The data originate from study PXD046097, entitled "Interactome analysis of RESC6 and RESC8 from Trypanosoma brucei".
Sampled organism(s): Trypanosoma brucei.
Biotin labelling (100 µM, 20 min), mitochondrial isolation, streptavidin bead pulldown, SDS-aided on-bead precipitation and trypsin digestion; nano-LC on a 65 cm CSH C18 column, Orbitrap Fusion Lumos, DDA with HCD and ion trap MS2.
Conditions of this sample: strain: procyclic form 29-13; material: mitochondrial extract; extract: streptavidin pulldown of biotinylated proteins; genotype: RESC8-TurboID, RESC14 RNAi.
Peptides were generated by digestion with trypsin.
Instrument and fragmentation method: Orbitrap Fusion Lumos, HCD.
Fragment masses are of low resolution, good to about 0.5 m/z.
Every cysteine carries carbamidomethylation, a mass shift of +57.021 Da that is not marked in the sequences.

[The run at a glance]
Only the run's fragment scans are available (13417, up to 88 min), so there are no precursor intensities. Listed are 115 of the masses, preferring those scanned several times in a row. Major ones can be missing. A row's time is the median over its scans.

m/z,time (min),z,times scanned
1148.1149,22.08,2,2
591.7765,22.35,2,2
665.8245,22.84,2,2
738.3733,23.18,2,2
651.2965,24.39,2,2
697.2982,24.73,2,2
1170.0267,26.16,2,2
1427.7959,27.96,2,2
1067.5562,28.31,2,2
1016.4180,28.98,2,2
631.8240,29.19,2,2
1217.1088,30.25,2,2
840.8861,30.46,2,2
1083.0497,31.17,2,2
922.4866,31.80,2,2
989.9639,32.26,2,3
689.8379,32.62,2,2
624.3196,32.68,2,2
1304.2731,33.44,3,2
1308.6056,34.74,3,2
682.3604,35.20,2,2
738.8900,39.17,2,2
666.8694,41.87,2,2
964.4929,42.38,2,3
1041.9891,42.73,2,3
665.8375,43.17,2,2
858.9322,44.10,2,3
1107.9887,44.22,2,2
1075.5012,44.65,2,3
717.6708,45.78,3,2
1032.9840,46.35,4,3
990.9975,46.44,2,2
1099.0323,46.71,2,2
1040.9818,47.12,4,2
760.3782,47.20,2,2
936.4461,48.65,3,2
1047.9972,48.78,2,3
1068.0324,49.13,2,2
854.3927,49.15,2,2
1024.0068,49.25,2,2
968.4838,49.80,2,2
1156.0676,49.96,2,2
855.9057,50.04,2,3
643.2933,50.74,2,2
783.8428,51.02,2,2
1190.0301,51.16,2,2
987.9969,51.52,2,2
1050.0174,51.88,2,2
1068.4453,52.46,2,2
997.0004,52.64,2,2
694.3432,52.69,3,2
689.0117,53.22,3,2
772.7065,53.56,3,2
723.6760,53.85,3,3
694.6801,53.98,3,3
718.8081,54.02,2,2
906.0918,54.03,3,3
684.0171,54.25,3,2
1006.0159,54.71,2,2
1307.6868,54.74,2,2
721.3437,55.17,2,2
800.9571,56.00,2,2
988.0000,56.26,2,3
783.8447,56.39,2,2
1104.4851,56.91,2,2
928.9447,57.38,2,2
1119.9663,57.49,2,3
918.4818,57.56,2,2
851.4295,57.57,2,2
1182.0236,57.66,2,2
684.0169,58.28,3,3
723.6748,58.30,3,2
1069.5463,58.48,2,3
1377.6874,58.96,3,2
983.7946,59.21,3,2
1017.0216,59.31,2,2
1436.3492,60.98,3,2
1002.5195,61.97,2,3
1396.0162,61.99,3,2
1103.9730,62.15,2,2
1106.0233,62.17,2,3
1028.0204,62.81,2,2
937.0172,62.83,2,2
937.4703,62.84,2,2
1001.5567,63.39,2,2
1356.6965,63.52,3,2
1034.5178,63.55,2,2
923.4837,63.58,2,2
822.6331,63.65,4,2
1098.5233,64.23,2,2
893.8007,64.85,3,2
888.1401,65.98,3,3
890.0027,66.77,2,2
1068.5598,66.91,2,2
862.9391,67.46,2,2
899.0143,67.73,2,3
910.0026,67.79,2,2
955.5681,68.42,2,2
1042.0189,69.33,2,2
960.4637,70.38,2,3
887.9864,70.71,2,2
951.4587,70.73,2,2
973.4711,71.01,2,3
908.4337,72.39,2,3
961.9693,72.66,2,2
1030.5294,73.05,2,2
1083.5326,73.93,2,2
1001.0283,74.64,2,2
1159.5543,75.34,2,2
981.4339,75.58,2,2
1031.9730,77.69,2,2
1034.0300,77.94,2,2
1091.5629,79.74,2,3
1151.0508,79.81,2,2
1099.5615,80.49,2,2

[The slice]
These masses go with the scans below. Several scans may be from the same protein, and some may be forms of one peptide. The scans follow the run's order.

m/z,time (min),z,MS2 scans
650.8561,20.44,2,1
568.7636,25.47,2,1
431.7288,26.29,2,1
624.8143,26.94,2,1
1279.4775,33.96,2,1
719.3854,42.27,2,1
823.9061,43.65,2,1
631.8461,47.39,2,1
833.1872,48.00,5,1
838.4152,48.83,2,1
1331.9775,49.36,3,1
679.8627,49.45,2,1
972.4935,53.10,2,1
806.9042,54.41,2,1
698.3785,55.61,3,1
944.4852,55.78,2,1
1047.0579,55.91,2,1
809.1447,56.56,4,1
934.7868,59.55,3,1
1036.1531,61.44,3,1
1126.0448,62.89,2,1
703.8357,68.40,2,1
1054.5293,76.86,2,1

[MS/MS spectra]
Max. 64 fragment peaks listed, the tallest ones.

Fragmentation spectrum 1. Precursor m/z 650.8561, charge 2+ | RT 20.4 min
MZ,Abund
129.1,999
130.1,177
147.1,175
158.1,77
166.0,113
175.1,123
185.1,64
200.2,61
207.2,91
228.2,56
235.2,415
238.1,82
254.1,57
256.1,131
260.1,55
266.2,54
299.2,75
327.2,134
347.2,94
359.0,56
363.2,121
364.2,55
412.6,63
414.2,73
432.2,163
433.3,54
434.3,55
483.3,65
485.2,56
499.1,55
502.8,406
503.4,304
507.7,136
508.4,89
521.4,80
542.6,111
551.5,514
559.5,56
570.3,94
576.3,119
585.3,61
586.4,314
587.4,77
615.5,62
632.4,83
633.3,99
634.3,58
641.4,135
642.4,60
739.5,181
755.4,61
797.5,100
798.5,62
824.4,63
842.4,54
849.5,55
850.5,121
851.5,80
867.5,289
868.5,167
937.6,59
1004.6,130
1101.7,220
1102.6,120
First choice: AKPHQYTQSIK
Confidence: 99%
Peak labels: y1-H2O at 129.1 | y9 2+ at 551.5 | y8 2+ at 502.8 | y7 at 867.5 | y9 at 1101.7 | y6 at 739.5 | y1 at 147.1 | y7 isotope at 868.5 | y8 at 1004.6 | y7-NH3 at 850.5 | b6 2+ at 363.2 | y9 isotope at 1102.6 | y5 at 576.3 | y9-H2O 2+ at 542.6 | y3 at 347.2 | y7-NH3 isotope at 851.5 | y10 2+ at 615.5 | b2 at 200.2 | b8-NH3 at 937.6 | y5-NH3 at 559.5 | b4 at 434.3 | y7-H2O at 849.5 | y2 at 260.1

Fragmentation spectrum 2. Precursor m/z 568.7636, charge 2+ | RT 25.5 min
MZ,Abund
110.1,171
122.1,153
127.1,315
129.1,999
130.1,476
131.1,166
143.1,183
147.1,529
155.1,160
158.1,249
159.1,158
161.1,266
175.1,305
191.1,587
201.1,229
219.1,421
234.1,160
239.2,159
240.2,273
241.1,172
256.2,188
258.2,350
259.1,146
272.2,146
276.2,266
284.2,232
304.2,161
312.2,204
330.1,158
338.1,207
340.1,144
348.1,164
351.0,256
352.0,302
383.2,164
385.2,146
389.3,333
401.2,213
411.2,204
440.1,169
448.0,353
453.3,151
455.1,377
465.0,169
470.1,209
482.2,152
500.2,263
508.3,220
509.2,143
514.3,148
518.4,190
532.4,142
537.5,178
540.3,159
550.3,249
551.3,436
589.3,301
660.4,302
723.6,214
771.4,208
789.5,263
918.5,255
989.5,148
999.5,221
First choice: M(ox)AEEAAELEK
Confidence: 99%
Peak labels: y1-H2O at 129.1 | a2 at 191.1 | y1 at 147.1 | b2 at 219.1 | y2-H2O at 258.2 | y3 at 389.3 | y6 at 660.4 | y5 at 589.3 | y2 at 276.2 | y7 at 789.5 | y8 at 918.5 | b2-H2O at 201.1 | y7-H2O at 771.4 | y4 at 518.4 | b3 at 348.1 | b3-H2O at 330.1 | y9 at 989.5

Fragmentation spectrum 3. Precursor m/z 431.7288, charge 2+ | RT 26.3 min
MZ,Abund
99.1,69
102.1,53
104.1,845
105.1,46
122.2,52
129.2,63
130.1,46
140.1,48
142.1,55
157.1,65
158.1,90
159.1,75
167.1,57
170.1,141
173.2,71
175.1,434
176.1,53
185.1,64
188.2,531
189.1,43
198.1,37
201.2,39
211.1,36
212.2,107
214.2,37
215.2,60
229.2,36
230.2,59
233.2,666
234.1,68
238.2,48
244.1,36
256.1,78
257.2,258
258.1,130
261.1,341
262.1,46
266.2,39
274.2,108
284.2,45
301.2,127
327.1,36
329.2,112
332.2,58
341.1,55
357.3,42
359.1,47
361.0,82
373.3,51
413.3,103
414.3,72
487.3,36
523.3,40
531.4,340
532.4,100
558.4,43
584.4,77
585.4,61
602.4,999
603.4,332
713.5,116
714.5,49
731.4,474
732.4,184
First choice: MEATGVVR
Confidence: 99%
Peak labels: y6 at 602.4 | a2 at 233.2 | y7 at 731.4 | y1 at 175.1 | b2 at 261.1 | y5 at 531.4 | y6 isotope at 603.4 | y2-NH3 or y5-H2O 2+ at 257.2 | y7 isotope at 732.4 | y7-H2O at 713.5 | y2 at 274.2 | y4-NH3 at 413.3 | y5 isotope at 532.4 | y1-NH3 at 158.1 | y6-H2O at 584.4 | y1-H2O at 157.1 | b3 at 332.2 | y3 at 373.3

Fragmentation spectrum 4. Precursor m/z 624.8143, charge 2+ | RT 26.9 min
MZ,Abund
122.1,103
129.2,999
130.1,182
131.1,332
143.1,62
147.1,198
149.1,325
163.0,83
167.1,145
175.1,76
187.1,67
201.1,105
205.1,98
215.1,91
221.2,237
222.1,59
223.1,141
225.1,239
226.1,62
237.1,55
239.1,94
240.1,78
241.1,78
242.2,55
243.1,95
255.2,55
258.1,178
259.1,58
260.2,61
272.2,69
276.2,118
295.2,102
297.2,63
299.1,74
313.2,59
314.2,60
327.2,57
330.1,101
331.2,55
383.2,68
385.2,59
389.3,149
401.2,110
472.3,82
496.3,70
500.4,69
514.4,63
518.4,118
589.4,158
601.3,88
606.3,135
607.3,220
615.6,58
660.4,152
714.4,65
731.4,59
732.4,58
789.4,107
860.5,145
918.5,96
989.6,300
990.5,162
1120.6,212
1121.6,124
Relative to scan 2, the neutral mass is about 112.10 Da heavier. The peaks in common include scan 2's y1, y2, y3, y4, y7, y8 and y9.
First choice: KMAEEAAELEK
Confidence: 99%
Peak labels: y1-H2O at 129.2 | y9 at 989.6 | y10 at 1120.6 | y1 at 147.1 | y2-H2O at 258.1 | y9 isotope at 990.5 | y5 or b5 at 589.4 | b6 or y6 at 660.4 | y3 at 389.3 | b8 at 860.5 | y10 isotope at 1121.6 | y4 at 518.4 | y2 at 276.2 | y7 at 789.4 | y5 2+ or b5 2+ at 295.2 | y8 at 918.5 | b2-NH3 at 243.1 | y4-H2O at 500.4 | b7-NH3 at 714.4 | b2 at 260.2 | b3-NH3 at 314.2 | b3-H2O at 313.2 | b7 at 731.4

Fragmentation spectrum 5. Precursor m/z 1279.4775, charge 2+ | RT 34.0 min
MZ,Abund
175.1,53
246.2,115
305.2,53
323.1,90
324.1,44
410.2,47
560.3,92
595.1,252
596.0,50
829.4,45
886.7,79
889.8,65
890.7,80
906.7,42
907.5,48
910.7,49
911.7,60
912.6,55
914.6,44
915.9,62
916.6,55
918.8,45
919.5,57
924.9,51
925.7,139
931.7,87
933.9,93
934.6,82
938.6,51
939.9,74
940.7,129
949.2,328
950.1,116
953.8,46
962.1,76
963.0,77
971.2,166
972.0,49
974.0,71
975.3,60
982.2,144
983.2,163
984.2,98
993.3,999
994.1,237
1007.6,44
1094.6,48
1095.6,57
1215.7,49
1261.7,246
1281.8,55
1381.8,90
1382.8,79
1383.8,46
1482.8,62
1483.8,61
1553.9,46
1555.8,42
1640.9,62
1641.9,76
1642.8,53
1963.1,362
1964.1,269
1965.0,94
First choice: unknown

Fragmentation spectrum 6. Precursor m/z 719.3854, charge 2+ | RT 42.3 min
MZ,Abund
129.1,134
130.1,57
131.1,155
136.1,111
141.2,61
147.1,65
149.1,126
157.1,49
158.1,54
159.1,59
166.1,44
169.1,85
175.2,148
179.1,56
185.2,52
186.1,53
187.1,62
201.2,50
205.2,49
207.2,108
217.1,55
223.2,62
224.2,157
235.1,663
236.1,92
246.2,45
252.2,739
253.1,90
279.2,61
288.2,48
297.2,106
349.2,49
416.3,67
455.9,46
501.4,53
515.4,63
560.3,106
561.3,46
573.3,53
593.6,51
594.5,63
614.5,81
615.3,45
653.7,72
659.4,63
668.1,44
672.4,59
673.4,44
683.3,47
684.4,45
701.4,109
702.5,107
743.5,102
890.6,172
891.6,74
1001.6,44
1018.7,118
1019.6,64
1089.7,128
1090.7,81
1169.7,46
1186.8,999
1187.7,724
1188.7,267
First choice: NHPAQFEVVQLR
Confidence: 99%
Peak labels: y10 at 1186.8 | b2 at 252.2 | y10 isotope at 1187.7 | b2-NH3 at 235.1 | y7 at 890.6 | a2 at 224.2 | y1 at 175.2 | y9 at 1089.7 | y8 at 1018.7 | y6 at 743.5 | y5 at 614.5 | y9 isotope at 1090.7 | y7 isotope at 891.6 | y3 at 416.3 | y8 isotope at 1019.6 | y4 at 515.4 | y1-NH3 at 158.1 | y1-H2O at 157.1 | b3 at 349.2 | y2 at 288.2 | y10-NH3 at 1169.7 | y8-NH3 at 1001.6

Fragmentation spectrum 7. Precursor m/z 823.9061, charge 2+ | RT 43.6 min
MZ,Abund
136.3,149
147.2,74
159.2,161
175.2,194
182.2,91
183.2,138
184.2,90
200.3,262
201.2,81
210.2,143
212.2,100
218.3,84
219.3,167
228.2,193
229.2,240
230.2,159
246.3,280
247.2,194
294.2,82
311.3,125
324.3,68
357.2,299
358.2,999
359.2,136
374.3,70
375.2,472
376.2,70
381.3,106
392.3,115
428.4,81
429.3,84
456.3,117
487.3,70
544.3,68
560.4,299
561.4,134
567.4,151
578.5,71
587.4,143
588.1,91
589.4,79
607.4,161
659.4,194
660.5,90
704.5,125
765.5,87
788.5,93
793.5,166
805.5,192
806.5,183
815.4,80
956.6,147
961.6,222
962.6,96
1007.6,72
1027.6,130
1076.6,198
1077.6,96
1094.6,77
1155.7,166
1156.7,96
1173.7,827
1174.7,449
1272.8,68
First choice: QVM(ox)VPN(deam)GVTHWYAK
Confidence: 90%
Peak labels: b3-NH3 at 358.2 | y10 at 1173.7 | b3 at 375.2 | y10 isotope at 1174.7 | b3-H2O at 357.2 | a2 or y2-H2O at 200.3 | y8 at 961.6 | y9 at 1076.6 | b2 at 228.2 | y6 at 805.5 | y10-H2O at 1155.7 | Imm-W at 159.2 | y4 at 567.4 | Imm-Y at 136.3 | y10 2+ at 587.4 | b2-H2O at 210.2 | b3-NH3 isotope at 359.2 | y5 at 704.5 | b4-H2O at 456.3 | y3 at 381.3 | y9 isotope at 1077.6 | y8 isotope at 962.6 | y10-H2O isotope at 1156.7 | y6-NH3 at 788.5 | y2 at 218.3 | y1 at 147.2 | y10-H2O 2+ at 578.5 | b3 isotope at 376.2 | y11 at 1272.8

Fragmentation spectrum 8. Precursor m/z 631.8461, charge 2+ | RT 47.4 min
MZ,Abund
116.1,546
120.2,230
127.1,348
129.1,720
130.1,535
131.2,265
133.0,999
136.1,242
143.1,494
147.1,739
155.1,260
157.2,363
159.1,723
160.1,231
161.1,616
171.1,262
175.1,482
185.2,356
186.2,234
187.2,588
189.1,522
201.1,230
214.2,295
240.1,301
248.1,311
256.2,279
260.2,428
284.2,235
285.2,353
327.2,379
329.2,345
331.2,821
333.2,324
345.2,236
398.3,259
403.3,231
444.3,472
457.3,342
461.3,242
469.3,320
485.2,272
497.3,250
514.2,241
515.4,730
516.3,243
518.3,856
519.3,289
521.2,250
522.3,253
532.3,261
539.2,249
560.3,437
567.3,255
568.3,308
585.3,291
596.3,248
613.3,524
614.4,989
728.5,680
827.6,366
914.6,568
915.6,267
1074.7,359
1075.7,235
First choice: STCSVNVALALK
Confidence: 99%
Peak labels: y6 at 614.4 | y3 at 331.2 | y1 at 147.1 | y5 at 515.4 | y1-H2O at 129.1 | y7 at 728.5 | a2 at 161.1 | y9 at 914.6 | b2 at 189.1 | y4 at 444.3 | y2 at 260.2 | y8 at 827.6 | y10 at 1074.7 | y9 isotope at 915.6 | b2-H2O at 171.1 | y5-H2O at 497.3 | y5 isotope at 516.3 | y10 isotope at 1075.7

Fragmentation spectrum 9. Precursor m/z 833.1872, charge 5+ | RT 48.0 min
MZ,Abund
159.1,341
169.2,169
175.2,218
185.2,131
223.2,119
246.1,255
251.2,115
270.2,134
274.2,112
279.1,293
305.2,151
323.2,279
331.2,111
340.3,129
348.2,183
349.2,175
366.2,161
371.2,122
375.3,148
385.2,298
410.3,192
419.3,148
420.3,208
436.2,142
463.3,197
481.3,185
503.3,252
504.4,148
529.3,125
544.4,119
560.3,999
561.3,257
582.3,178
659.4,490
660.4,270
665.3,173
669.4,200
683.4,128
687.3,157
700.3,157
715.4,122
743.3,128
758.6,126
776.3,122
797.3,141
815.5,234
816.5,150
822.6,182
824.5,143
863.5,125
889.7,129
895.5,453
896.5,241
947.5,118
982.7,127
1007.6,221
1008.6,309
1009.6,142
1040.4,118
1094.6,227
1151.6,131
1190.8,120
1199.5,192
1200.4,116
First choice: no peptide assigned

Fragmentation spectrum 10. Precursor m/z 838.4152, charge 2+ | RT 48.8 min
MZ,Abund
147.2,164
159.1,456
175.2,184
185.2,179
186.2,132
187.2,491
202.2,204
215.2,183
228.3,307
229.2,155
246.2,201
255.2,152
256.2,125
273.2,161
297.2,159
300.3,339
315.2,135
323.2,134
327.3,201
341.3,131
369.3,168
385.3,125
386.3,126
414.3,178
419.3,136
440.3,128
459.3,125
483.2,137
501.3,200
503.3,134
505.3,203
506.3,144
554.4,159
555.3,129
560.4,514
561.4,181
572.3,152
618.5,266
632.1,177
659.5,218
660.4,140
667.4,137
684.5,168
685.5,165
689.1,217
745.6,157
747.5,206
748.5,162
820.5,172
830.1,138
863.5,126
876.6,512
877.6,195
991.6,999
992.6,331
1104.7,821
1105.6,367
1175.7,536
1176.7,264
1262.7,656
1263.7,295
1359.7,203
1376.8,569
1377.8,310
First choice: DALNSAIDEELSRDK
Confidence: 99%
Peak labels: y8 at 991.6 | y9 at 1104.7 | y11 at 1262.7 | y12 at 1376.8 | y10 at 1175.7 | y7 at 876.6 | b2 at 187.2 | a2 at 159.1 | y9 isotope at 1105.6 | b3 at 300.3 | y8 isotope at 992.6 | y12 isotope at 1377.8 | y11 isotope at 1263.7 | y5 at 618.5 | y10 isotope at 1176.7 | y12 2+ at 689.1 | y6 at 747.5 | y12-NH3 at 1359.7 | y4 at 505.3 | b5 at 501.3 | y7 isotope at 877.6 | b4 at 414.3 | y11 2+ at 632.1 | y1 at 147.2 | b6-H2O at 554.4 | y13 2+ at 745.6 | b6 at 572.3 | b7-H2O at 667.4 | b5-H2O at 483.2 | a4 at 386.3

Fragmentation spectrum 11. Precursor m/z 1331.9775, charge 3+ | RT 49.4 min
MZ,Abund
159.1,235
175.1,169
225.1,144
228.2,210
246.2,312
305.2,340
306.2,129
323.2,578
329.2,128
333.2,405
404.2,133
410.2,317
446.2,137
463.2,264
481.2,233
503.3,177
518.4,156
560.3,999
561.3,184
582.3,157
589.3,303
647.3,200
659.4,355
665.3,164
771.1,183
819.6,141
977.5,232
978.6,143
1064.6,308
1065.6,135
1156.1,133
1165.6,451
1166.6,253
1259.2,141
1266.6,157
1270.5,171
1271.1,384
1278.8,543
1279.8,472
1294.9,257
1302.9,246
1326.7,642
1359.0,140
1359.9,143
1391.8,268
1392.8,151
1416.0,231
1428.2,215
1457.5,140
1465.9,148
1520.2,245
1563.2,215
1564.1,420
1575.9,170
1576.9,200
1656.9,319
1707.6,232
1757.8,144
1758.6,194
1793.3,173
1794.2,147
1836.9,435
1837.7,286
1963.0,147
First choice: NAHSATTWSGQYVGGAEARINTQW(ox)LLTSGTTEANAWK
Confidence: 30%
Peak labels: b3 at 323.2 | y12 at 1278.8 | y12 isotope at 1279.8 | y11 at 1165.6 | y2 at 333.2 | b3-H2O at 305.2 | b4 at 410.2 | y10 at 1064.6 | y5 at 589.3 | y13 at 1391.8 | b5-H2O at 463.2 | y11 isotope at 1166.6 | y28 2+ at 1520.2 | Imm-W at 159.1 | b5 at 481.2 | y9 at 977.5 | y29 2+ at 1563.2 | y14-NH3 at 1576.9 | y33 2+ at 1793.3 | y35 3+ at 1270.5 | b7-H2O at 665.3 | b6 at 582.3 | y4 at 518.4 | y13 isotope at 1392.8 | b27 2+ at 1465.9 | y32 2+ at 1757.8 | y9 isotope at 978.6 | y7 at 819.6 | b25 2+ at 1359.0 | y10 isotope at 1065.6 | y3 at 404.2

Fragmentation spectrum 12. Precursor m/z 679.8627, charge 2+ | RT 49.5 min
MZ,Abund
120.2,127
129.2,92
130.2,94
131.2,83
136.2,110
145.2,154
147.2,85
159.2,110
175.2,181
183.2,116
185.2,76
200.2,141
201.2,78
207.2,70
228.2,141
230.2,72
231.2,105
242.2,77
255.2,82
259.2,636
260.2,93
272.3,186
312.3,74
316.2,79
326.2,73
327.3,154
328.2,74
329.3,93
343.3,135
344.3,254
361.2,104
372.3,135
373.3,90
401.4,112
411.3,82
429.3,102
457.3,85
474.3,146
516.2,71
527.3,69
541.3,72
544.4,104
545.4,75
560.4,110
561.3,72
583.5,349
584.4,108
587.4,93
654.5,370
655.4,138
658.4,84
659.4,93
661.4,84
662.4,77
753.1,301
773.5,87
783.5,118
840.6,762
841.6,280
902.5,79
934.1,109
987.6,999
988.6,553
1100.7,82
First choice: SGNIFGEAPITPR
Confidence: 99%
Peak labels: y9 at 987.6 | y8 at 840.6 | b3 at 259.2 | y9 isotope at 988.6 | y6 at 654.5 | y5 at 583.5 | y8 isotope at 841.6 | a4 at 344.3 | y2 at 272.3 | y1 at 175.2 | b2 at 145.2 | y6 isotope at 655.4 | b4 at 372.3 | Imm-F at 120.2 | y7 at 783.5 | y5 isotope at 584.4 | a3 at 231.2 | y3 at 373.3 | y10 at 1100.7 | y2-NH3 at 255.2 | b3-NH3 at 242.2

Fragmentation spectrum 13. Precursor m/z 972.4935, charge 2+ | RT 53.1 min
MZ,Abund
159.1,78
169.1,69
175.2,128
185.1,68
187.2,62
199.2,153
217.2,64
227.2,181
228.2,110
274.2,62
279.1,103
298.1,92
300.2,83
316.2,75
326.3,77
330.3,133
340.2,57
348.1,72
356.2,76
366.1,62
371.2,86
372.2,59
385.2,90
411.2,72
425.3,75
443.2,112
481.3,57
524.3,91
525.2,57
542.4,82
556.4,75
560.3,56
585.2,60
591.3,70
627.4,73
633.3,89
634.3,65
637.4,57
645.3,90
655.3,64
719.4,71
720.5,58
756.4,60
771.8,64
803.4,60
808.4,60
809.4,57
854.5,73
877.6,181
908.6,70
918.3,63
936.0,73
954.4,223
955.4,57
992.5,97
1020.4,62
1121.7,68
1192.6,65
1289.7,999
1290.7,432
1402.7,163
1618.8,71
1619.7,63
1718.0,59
First choice: LLVSELPAEDSAGAMGEVR
Confidence: 99%
Peak labels: y13 at 1289.7 | y13 isotope at 1290.7 | b2 at 227.2 | y9 at 877.6 | y14 at 1402.7 | a2 at 199.2 | y1 at 175.2 | y4-NH3 at 443.2 | y10 at 992.5 | b5-H2O at 524.3 | y6-NH3 or y13 2+ at 645.3 | y3-H2O at 385.2 | b5 at 542.4 | b3 at 326.3 | a6 at 627.4 | y7 at 719.4 | y16 at 1618.8 | y5 at 591.3 | y11 at 1121.7 | y12 at 1192.6 | b6 at 655.3 | y16 isotope at 1619.7 | y2 at 274.2 | b6-H2O at 637.4

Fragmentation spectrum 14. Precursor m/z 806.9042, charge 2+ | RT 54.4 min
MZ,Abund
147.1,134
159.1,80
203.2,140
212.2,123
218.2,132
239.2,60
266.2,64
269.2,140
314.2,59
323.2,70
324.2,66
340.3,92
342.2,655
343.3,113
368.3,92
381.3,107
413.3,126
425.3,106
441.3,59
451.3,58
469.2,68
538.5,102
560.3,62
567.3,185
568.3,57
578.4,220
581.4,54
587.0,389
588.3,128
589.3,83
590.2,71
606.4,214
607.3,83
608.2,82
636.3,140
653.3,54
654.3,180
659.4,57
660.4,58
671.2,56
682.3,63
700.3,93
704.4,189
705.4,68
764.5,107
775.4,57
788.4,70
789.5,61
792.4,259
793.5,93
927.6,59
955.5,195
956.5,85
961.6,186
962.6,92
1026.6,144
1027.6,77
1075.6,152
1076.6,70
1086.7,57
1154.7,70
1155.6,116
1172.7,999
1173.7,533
Relative to scan 7, the neutral mass is about 34.00 Da lighter. The peaks in common include scan 7's y1, y2, y3, y4, y5, y8 and y10 2+.
First choice: (pyro)-QVMVPNGVTHWYAK
Confidence: 99%
Peak labels: y10 at 1172.7 | b3 at 342.2 | y10 isotope at 1173.7 | y10 2+ at 587.0 | y5 at 704.4 | y8 at 961.6 | y4 at 567.3 | y9 at 1075.6 | y11 2+ at 636.3 | y1 at 147.1 | y2 at 218.2 | a4 at 413.3 | y10-NH3 at 1155.6 | y3 at 381.3 | y9 2+ or b5 at 538.5 | y8 isotope at 962.6 | Imm-W at 159.1 | y6-NH3 at 788.4 | y9 isotope at 1076.6 | y10-H2O at 1154.7 | y5 isotope at 705.4 | b4 at 441.3 | a3 at 314.2 | y4 isotope at 568.3

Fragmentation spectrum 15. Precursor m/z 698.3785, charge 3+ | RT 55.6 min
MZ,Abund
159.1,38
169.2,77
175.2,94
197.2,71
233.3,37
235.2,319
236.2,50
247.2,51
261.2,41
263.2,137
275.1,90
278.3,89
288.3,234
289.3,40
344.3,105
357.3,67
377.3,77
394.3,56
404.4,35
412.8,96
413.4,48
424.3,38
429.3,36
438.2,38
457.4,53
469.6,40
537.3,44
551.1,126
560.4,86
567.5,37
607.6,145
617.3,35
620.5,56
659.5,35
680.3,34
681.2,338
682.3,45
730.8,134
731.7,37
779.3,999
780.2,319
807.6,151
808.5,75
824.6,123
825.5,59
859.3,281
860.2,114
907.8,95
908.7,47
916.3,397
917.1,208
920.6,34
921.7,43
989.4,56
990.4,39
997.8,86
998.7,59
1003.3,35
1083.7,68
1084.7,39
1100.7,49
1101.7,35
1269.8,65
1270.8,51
First choice: VYNCPVFIYIPPRGELR
Confidence: 99%
Peak labels: y13 2+ at 779.3 | y15 2+ at 916.3 | y11 2+ at 681.2 | a2 at 235.2 | y14 2+ at 859.3 | y2 at 288.3 | y7-NH3 at 807.6 | y10 2+ at 607.6 | b2 at 263.2 | y12 2+ at 730.8 | y9 2+ at 551.1 | y7 at 824.6 | y7 2+ at 412.8 | y1 at 175.2 | y16 2+ at 997.8 | b3 at 377.3 | y7-NH3 isotope at 808.5 | y9-NH3 at 1083.7 | b10 at 1269.8 | y7 isotope at 825.5 | y4-NH3 at 457.4 | b10 isotope at 1270.8 | y9 at 1100.7 | b4 at 537.3 | y8 2+ at 469.6 | y9-NH3 isotope at 1084.7 | b5-NH3 at 617.3 | y9 isotope at 1101.7 | y8-NH3 at 920.6

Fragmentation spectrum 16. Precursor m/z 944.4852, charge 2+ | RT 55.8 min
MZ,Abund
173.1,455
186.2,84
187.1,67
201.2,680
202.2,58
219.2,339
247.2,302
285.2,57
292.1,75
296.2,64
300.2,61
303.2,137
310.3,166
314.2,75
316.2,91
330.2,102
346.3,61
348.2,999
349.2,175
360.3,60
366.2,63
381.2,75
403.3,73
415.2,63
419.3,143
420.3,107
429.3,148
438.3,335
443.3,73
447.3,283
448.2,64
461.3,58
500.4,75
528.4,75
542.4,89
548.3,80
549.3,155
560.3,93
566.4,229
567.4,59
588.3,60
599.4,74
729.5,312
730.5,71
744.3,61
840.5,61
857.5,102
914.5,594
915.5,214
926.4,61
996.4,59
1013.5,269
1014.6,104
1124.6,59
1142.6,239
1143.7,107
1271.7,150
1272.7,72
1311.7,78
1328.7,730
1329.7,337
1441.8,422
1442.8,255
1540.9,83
First choice: TVFVLGEEVGQYQGAYK
Confidence: 99%
Peak labels: b3 at 348.2 | y12 at 1328.7 | b2 at 201.2 | y8 at 914.5 | a2 at 173.1 | y13 at 1441.8 | y12 isotope at 1329.7 | y4 at 438.3 | y6 at 729.5 | b4 at 447.3 | y9 at 1013.5 | y13 isotope at 1442.8 | y10 at 1142.6 | y5 at 566.4 | y8 isotope at 915.5 | y2 at 310.3 | y5-NH3 at 549.3 | y11 at 1271.7 | b4-H2O at 429.3 | a4 at 419.3 | y10 isotope at 1143.7 | y9 isotope at 1014.6 | b3-H2O at 330.2 | y7 at 857.5 | b5 at 560.3 | b5-H2O at 542.4 | y14 at 1540.9 | y5-H2O at 548.3 | y12-NH3 at 1311.7 | y2-H2O at 292.1 | y3 at 381.2 | b6-H2O at 599.4 | y11 isotope at 1272.7 | y6 isotope at 730.5 | b4 isotope at 448.2 | y7-NH3 at 840.5 | y10-H2O at 1124.6 | y5 isotope at 567.4

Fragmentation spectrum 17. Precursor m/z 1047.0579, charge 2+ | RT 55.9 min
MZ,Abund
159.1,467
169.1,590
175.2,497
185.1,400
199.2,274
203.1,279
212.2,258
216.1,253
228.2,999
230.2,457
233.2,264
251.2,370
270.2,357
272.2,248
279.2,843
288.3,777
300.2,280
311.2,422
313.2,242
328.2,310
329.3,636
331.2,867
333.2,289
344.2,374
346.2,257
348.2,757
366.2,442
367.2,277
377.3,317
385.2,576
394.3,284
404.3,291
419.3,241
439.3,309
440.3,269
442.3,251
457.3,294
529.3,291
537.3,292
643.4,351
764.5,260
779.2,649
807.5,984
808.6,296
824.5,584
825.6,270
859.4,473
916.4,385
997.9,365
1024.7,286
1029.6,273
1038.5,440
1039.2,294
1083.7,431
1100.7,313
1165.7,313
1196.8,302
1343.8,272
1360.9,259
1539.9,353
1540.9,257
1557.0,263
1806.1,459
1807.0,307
Same neutral mass as scan 15, in a different charge state and at about the same time. Recurring here: that scan's y1, y2, y7, y9, y13 2+, y14 2+, y15 2+ and y16 2+.
First choice: VYNCPVFIYIPPRGELR
Confidence: 99%
Peak labels: y2 at 288.3 | y13 2+ at 779.2 | y7 at 824.5 | y1 at 175.2 | y14 2+ at 859.4 | b15 at 1806.1 | parent-H2O 2+ at 1038.5 | y15 2+ at 916.4 | y16 2+ at 997.9 | y2-H2O at 270.2 | b3 at 377.3 | y9 at 1100.7 | b15 isotope at 1807.0 | y4-NH3 at 457.3 | b4 at 537.3 | y11-NH3 at 1343.8 | y7 isotope at 825.6 | y13 at 1557.0 | y11 at 1360.9

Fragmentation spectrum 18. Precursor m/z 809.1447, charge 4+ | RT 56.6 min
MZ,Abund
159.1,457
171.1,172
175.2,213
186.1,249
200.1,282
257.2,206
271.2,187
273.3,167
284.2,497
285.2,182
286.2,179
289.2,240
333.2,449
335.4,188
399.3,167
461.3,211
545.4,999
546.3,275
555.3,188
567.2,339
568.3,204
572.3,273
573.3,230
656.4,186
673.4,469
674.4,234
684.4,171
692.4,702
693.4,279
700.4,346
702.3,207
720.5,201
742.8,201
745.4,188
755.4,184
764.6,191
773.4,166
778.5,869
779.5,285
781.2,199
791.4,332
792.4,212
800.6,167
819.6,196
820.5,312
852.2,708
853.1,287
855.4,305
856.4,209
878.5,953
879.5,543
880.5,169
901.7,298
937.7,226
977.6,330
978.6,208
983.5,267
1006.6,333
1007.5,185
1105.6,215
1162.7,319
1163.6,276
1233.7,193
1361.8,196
First choice: KCKPADPADPTSSEAFVAQAGQVWFPDSAR
Confidence: 99%
Peak labels: y5 at 545.4 | y7 at 878.5 | b15 2+ at 778.5 | b16 2+ at 852.2 | y6 at 692.4 | y7 isotope at 879.5 | Imm-W at 159.1 | y3 at 333.2 | b6 at 700.4 | y8 at 977.6 | y10 at 1162.7 | b17 2+ at 901.7 | y6 isotope at 693.4 | y5 isotope at 546.3 | b9 or y18 2+ at 983.5 | b2 at 289.2 | y9 at 1105.6 | y1 at 175.2 | y8 isotope at 978.6 | y12 at 1361.8 | y11 at 1233.7 | b2-H2O at 271.2 | b3-H2O or b7 2+ at 399.3 | y5 2+ at 273.3

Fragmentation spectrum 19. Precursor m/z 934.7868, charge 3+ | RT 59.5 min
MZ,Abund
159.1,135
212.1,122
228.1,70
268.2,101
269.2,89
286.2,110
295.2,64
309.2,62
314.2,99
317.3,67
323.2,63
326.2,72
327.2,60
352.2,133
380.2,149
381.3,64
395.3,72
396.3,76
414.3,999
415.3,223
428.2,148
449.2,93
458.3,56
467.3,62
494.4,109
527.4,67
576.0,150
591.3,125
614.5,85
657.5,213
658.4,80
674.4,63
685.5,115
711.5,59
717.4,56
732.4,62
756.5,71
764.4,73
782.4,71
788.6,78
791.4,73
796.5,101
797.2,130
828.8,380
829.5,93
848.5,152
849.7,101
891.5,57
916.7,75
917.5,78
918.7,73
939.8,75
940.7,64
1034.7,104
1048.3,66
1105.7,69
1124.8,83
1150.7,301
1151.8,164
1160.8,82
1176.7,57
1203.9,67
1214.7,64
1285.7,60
First choice: GPNGASAGVGAQHSQCFAAWYASIPGLK
Confidence: 99%
Peak labels: y4 at 414.3 | y4 isotope at 415.3 | y8 at 848.5 | b5-NH3 at 380.2 | Imm-W at 159.1 | y7 at 685.5 | y9 at 1034.7 | y6 at 614.5 | y21 2+ at 1124.8 | y4-H2O at 396.3 | b4 at 326.2 | y10 at 1105.7 | y3 at 317.3 | y23 2+ at 1203.9 | y5 at 527.4 | b6-NH3 at 467.3 | b4-NH3 at 309.2 | b9 at 711.5 | y11 at 1176.7

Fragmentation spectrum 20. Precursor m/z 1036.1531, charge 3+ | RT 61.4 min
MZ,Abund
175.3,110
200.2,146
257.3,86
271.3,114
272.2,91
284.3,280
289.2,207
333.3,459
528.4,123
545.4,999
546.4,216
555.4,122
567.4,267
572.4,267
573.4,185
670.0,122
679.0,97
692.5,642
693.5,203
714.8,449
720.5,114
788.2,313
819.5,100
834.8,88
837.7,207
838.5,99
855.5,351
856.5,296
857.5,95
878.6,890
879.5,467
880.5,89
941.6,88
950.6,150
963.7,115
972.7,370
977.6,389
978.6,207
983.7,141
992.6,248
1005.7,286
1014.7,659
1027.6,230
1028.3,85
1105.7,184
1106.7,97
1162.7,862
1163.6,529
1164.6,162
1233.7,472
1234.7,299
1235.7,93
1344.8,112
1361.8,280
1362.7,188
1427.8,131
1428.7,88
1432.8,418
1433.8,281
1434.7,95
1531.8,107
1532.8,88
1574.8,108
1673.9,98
First choice: CKPADPADPTSSEAFVAQAGQVWFPDSAR via the M+1 peak
Confidence: 80%
Peak labels: y5 at 545.4 | y7 at 878.6 | y10 at 1162.7 | y6 at 692.5 | y10 isotope at 1163.6 | y11 at 1233.7 | y7 isotope at 879.5 | y3 at 333.3 | y13 at 1432.8 | y8 at 977.6 | b19 2+ at 972.7 | b8 at 855.5 | b15 2+ at 788.2 | y11 isotope at 1234.7 | y13 isotope at 1433.8 | y12 at 1361.8 | b5 at 572.4 | y5 isotope at 546.4 | b2 at 289.2 | y8 isotope at 978.6 | b16 2+ at 837.7 | y6 isotope at 693.5 | y12 isotope at 1362.7 | y9 at 1105.7 | y18 2+ at 983.7 | b14 at 1427.8 | y5-NH3 at 528.4 | b5-NH3 at 555.4 | b19-H2O 2+ at 963.7 | b2-H2O at 271.3 | y12-NH3 at 1344.8 | y1 at 175.3 | b15 at 1574.8 | y14 at 1531.8 | b16 at 1673.9 | y9 isotope at 1106.7 | b13 2+ at 679.0 | y14 isotope at 1532.8 | b14 isotope at 1428.7

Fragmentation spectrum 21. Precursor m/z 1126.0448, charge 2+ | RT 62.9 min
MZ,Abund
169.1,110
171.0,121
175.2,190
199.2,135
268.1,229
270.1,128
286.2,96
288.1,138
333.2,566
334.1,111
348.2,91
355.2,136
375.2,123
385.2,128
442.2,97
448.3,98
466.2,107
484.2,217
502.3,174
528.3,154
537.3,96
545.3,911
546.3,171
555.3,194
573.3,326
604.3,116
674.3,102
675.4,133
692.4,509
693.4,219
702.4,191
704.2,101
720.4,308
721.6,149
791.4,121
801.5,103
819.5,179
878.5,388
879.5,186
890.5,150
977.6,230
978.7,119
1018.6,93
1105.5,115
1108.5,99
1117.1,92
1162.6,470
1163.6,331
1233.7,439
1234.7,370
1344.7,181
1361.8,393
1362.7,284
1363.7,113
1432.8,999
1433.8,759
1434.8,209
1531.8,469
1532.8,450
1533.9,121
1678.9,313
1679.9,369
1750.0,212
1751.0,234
Relative to scan 18, this peptide measures about 982.47 Da lighter. Recurring here: scan 18's y5, y6, y7, y8, y9, y10, y11 and y12.
First choice: PTSSEAFVAQAGQVWFPDSAR
Confidence: 98%
Peak labels: y13 at 1432.8 | y5 at 545.3 | y13 isotope at 1433.8 | y3 at 333.2 | y6 at 692.4 | y10 at 1162.6 | y14 at 1531.8 | y14 isotope at 1532.8 | y11 at 1233.7 | y12 at 1361.8 | y7 at 878.5 | y11 isotope at 1234.7 | y15 isotope at 1679.9 | y10 isotope at 1163.6 | b6 at 573.3 | y15 at 1678.9 | b7 at 720.4 | y12 isotope at 1362.7 | y16 isotope at 1751.0 | y8 at 977.6 | b3-H2O at 268.1 | y6 isotope at 693.4 | b5-H2O at 484.2 | y16 at 1750.0 | b6-H2O at 555.3 | b7-H2O at 702.4 | y1 at 175.2 | y7 isotope at 879.5 | y12-NH3 at 1344.7 | b8 at 819.5 | b5 at 502.3 | y5 isotope at 546.3 | y5-NH3 at 528.3 | b9 at 890.5 | b7 isotope at 721.6 | b4-H2O at 355.2 | b2 at 199.2 | y6-NH3 at 675.4 | a8 at 791.4 | y8 isotope at 978.7 | y9 at 1105.5 | b8-H2O at 801.5 | y6-H2O at 674.3 | y4 at 448.3 | b3 at 286.2 | b10 at 1018.6 | parent-H2O 2+ at 1117.1

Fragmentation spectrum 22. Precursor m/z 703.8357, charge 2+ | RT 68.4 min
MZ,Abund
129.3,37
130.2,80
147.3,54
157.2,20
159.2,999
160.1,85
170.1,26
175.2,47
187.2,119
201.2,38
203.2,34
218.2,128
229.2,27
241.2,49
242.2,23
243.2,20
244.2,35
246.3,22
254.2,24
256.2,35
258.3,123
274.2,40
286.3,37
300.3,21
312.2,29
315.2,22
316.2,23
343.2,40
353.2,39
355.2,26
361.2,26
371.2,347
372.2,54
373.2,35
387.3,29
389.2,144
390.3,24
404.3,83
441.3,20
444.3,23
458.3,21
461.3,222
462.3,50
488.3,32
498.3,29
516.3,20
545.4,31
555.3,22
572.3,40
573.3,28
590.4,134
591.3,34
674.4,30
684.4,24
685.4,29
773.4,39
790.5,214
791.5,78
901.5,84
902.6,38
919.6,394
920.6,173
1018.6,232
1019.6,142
First choice: DSWVESLEGWAK
Confidence: 99%
Peak labels: Imm-W at 159.2 | y8 at 919.6 | b3-H2O at 371.2 | y9 at 1018.6 | y4 at 461.3 | y7 at 790.5 | y8 isotope at 920.6 | b3 at 389.2 | y9 isotope at 1019.6 | y5 at 590.4 | y2 at 218.2 | y8-H2O at 901.5 | y3 at 404.3 | y1-NH3 at 130.2 | y7 isotope at 791.5 | y1 at 147.3 | y4 isotope at 462.3 | a2 at 175.2 | y5-H2O at 572.3 | y7-NH3 at 773.4 | y2-NH3 at 201.2 | y1-H2O at 129.3 | y5 isotope at 591.3 | b2 at 203.2 | b4 at 488.3 | y6-H2O at 685.4 | a3 at 361.2 | b3 isotope at 390.3 | y4-NH3 at 444.3

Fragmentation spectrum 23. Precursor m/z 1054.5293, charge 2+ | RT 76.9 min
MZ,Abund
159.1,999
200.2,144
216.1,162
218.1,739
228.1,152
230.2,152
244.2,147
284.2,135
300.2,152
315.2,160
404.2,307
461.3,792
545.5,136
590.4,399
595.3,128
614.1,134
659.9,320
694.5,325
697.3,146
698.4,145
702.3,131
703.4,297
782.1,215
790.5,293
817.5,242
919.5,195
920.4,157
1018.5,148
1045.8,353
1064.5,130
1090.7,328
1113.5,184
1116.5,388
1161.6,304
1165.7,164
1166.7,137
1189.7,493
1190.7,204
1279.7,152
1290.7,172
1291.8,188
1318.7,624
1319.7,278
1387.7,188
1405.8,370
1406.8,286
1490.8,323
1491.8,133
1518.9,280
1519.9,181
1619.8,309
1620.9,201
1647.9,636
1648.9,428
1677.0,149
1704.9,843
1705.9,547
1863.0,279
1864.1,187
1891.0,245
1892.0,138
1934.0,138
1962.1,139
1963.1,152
Against scan 22, the neutral mass is about 701.39 Da heavier. Recurring here: that scan's y2, y3, y4, y5, y7, y8 and y9. Shifted by that mass: scan 22's b3 to 1090.7 (b9 here), b4 to 1189.7 (b10 here).
First choice: LGLFDRDSWVESLEGWAK
Confidence: 99%
Peak labels: Imm-W at 159.1 | b15 at 1704.9 | y4 at 461.3 | y2 at 218.1 | b14 at 1647.9 | b11 at 1318.7 | b15 isotope at 1705.9 | b10 at 1189.7 | b14 isotope at 1648.9 | y5 at 590.4 | b12 at 1405.8 | parent-H2O 2+ at 1045.8 | b9 at 1090.7 | b11 2+ at 659.9 | y3 at 404.2 | y6 at 703.4 | y7 at 790.5 | y12 at 1406.8 | b13 at 1518.9 | a16 at 1863.0 | b11 isotope at 1319.7 | b16 at 1891.0 | b7 at 817.5 | y13 2+ at 782.1 | b10 isotope at 1190.7 | y8 at 919.5 | b12-H2O at 1387.7 | y11 at 1291.8 | b13 isotope at 1519.9 | b17 isotope at 1963.1 | y9 at 1018.5 | y2-H2O at 200.2 | b17 at 1962.1 | b16 isotope at 1892.0 | b3 at 284.2 | b6 at 702.3

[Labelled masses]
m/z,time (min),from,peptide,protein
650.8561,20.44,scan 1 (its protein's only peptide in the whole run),AKPHQYTQSIK,Tb08.28A12.190 (rests on one peptide)
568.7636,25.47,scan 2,M(ox)AEEAAELEK,Tb427.03.1380
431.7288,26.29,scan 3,MEATGVVR,Tb08.10K10.720
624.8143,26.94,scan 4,KMAEEAAELEK,Tb427.03.1380
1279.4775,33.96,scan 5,unknown,-
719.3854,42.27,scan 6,NHPAQFEVVQLR,Tb07.28B13.860
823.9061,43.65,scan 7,QVM(ox)VPN(deam)GVTHWYAK,Tb08.10K10.720
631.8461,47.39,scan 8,STCSVNVALALK,"MRP protein, putative (Q383A7)"
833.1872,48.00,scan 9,unknown,-
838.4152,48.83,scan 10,DALNSAIDEELSRDK,Tb03.30P12.440
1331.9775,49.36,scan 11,NAHSATTWSGQYVGGAEARINTQW(ox)LLTSGTTEANAWK (only a guess),"Streptavidin (P22629) of Streptomyces avidinii, a contaminant, if the peptide is right"
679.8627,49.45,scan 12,SGNIFGEAPITPR,Tb07.28B13.860
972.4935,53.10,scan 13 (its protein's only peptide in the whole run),LLVSELPAEDSAGAMGEVR,"Molybdenum cofactor biosynthesis protein, putative (Q382Y9) (rests on one peptide)"
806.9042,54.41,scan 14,(pyro)-QVMVPNGVTHWYAK,Tb08.10K10.720
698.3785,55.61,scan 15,VYNCPVFIYIPPRGELR,Tb08.10K10.720
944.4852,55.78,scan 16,TVFVLGEEVGQYQGAYK,Tb03.30P12.440
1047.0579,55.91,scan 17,VYNCPVFIYIPPRGELR,Tb08.10K10.720
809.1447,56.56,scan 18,KCKPADPADPTSSEAFVAQAGQVWFPDSAR,Tb08.10K10.720
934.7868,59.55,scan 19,GPNGASAGVGAQHSQCFAAWYASIPGLK,Tb03.30P12.440
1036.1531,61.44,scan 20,CKPADPADPTSSEAFVAQAGQVWFPDSAR via the M+1 peak (uncertain),"Tb08.10K10.720, if the peptide is right"
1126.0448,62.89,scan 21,PTSSEAFVAQAGQVWFPDSAR,Tb08.10K10.720
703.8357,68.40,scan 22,DSWVESLEGWAK,Tb08.10K10.720
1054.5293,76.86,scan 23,LGLFDRDSWVESLEGWAK,Tb08.10K10.720

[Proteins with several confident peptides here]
- Scans 2 and 4: 2 peptides of ATP synthase subunit beta, mitochondrial (Tb427.03.1380, Q9GPE9). These scans cover residues 498-508 of its 519 residues.
- Scans 3, 7, 14, 15, 17, 18, 21, 22 and 23: 7 peptides of Acetyl-CoA carboxylase, putative (Tb08.10K10.720, Q57YR7). These scans cover residues 1726-1739, 1804-1821, 1847-1876, 1925-1941 and 2033-2040 of its 2181 residues. Scan 20 may belong here too.
- Scans 6 and 12: 2 peptides of Uncharacterized protein (Tb07.28B13.860, Q57WE2). These scans cover residues 478-489 and 686-698 of its 807 residues.
- Scans 10, 16 and 19: 3 peptides of Pyruvate dehydrogenase E1 component subunit beta (Tb03.30P12.440, Q57ZD2). These scans cover residues 27-58 and 136-163 of its 348 residues.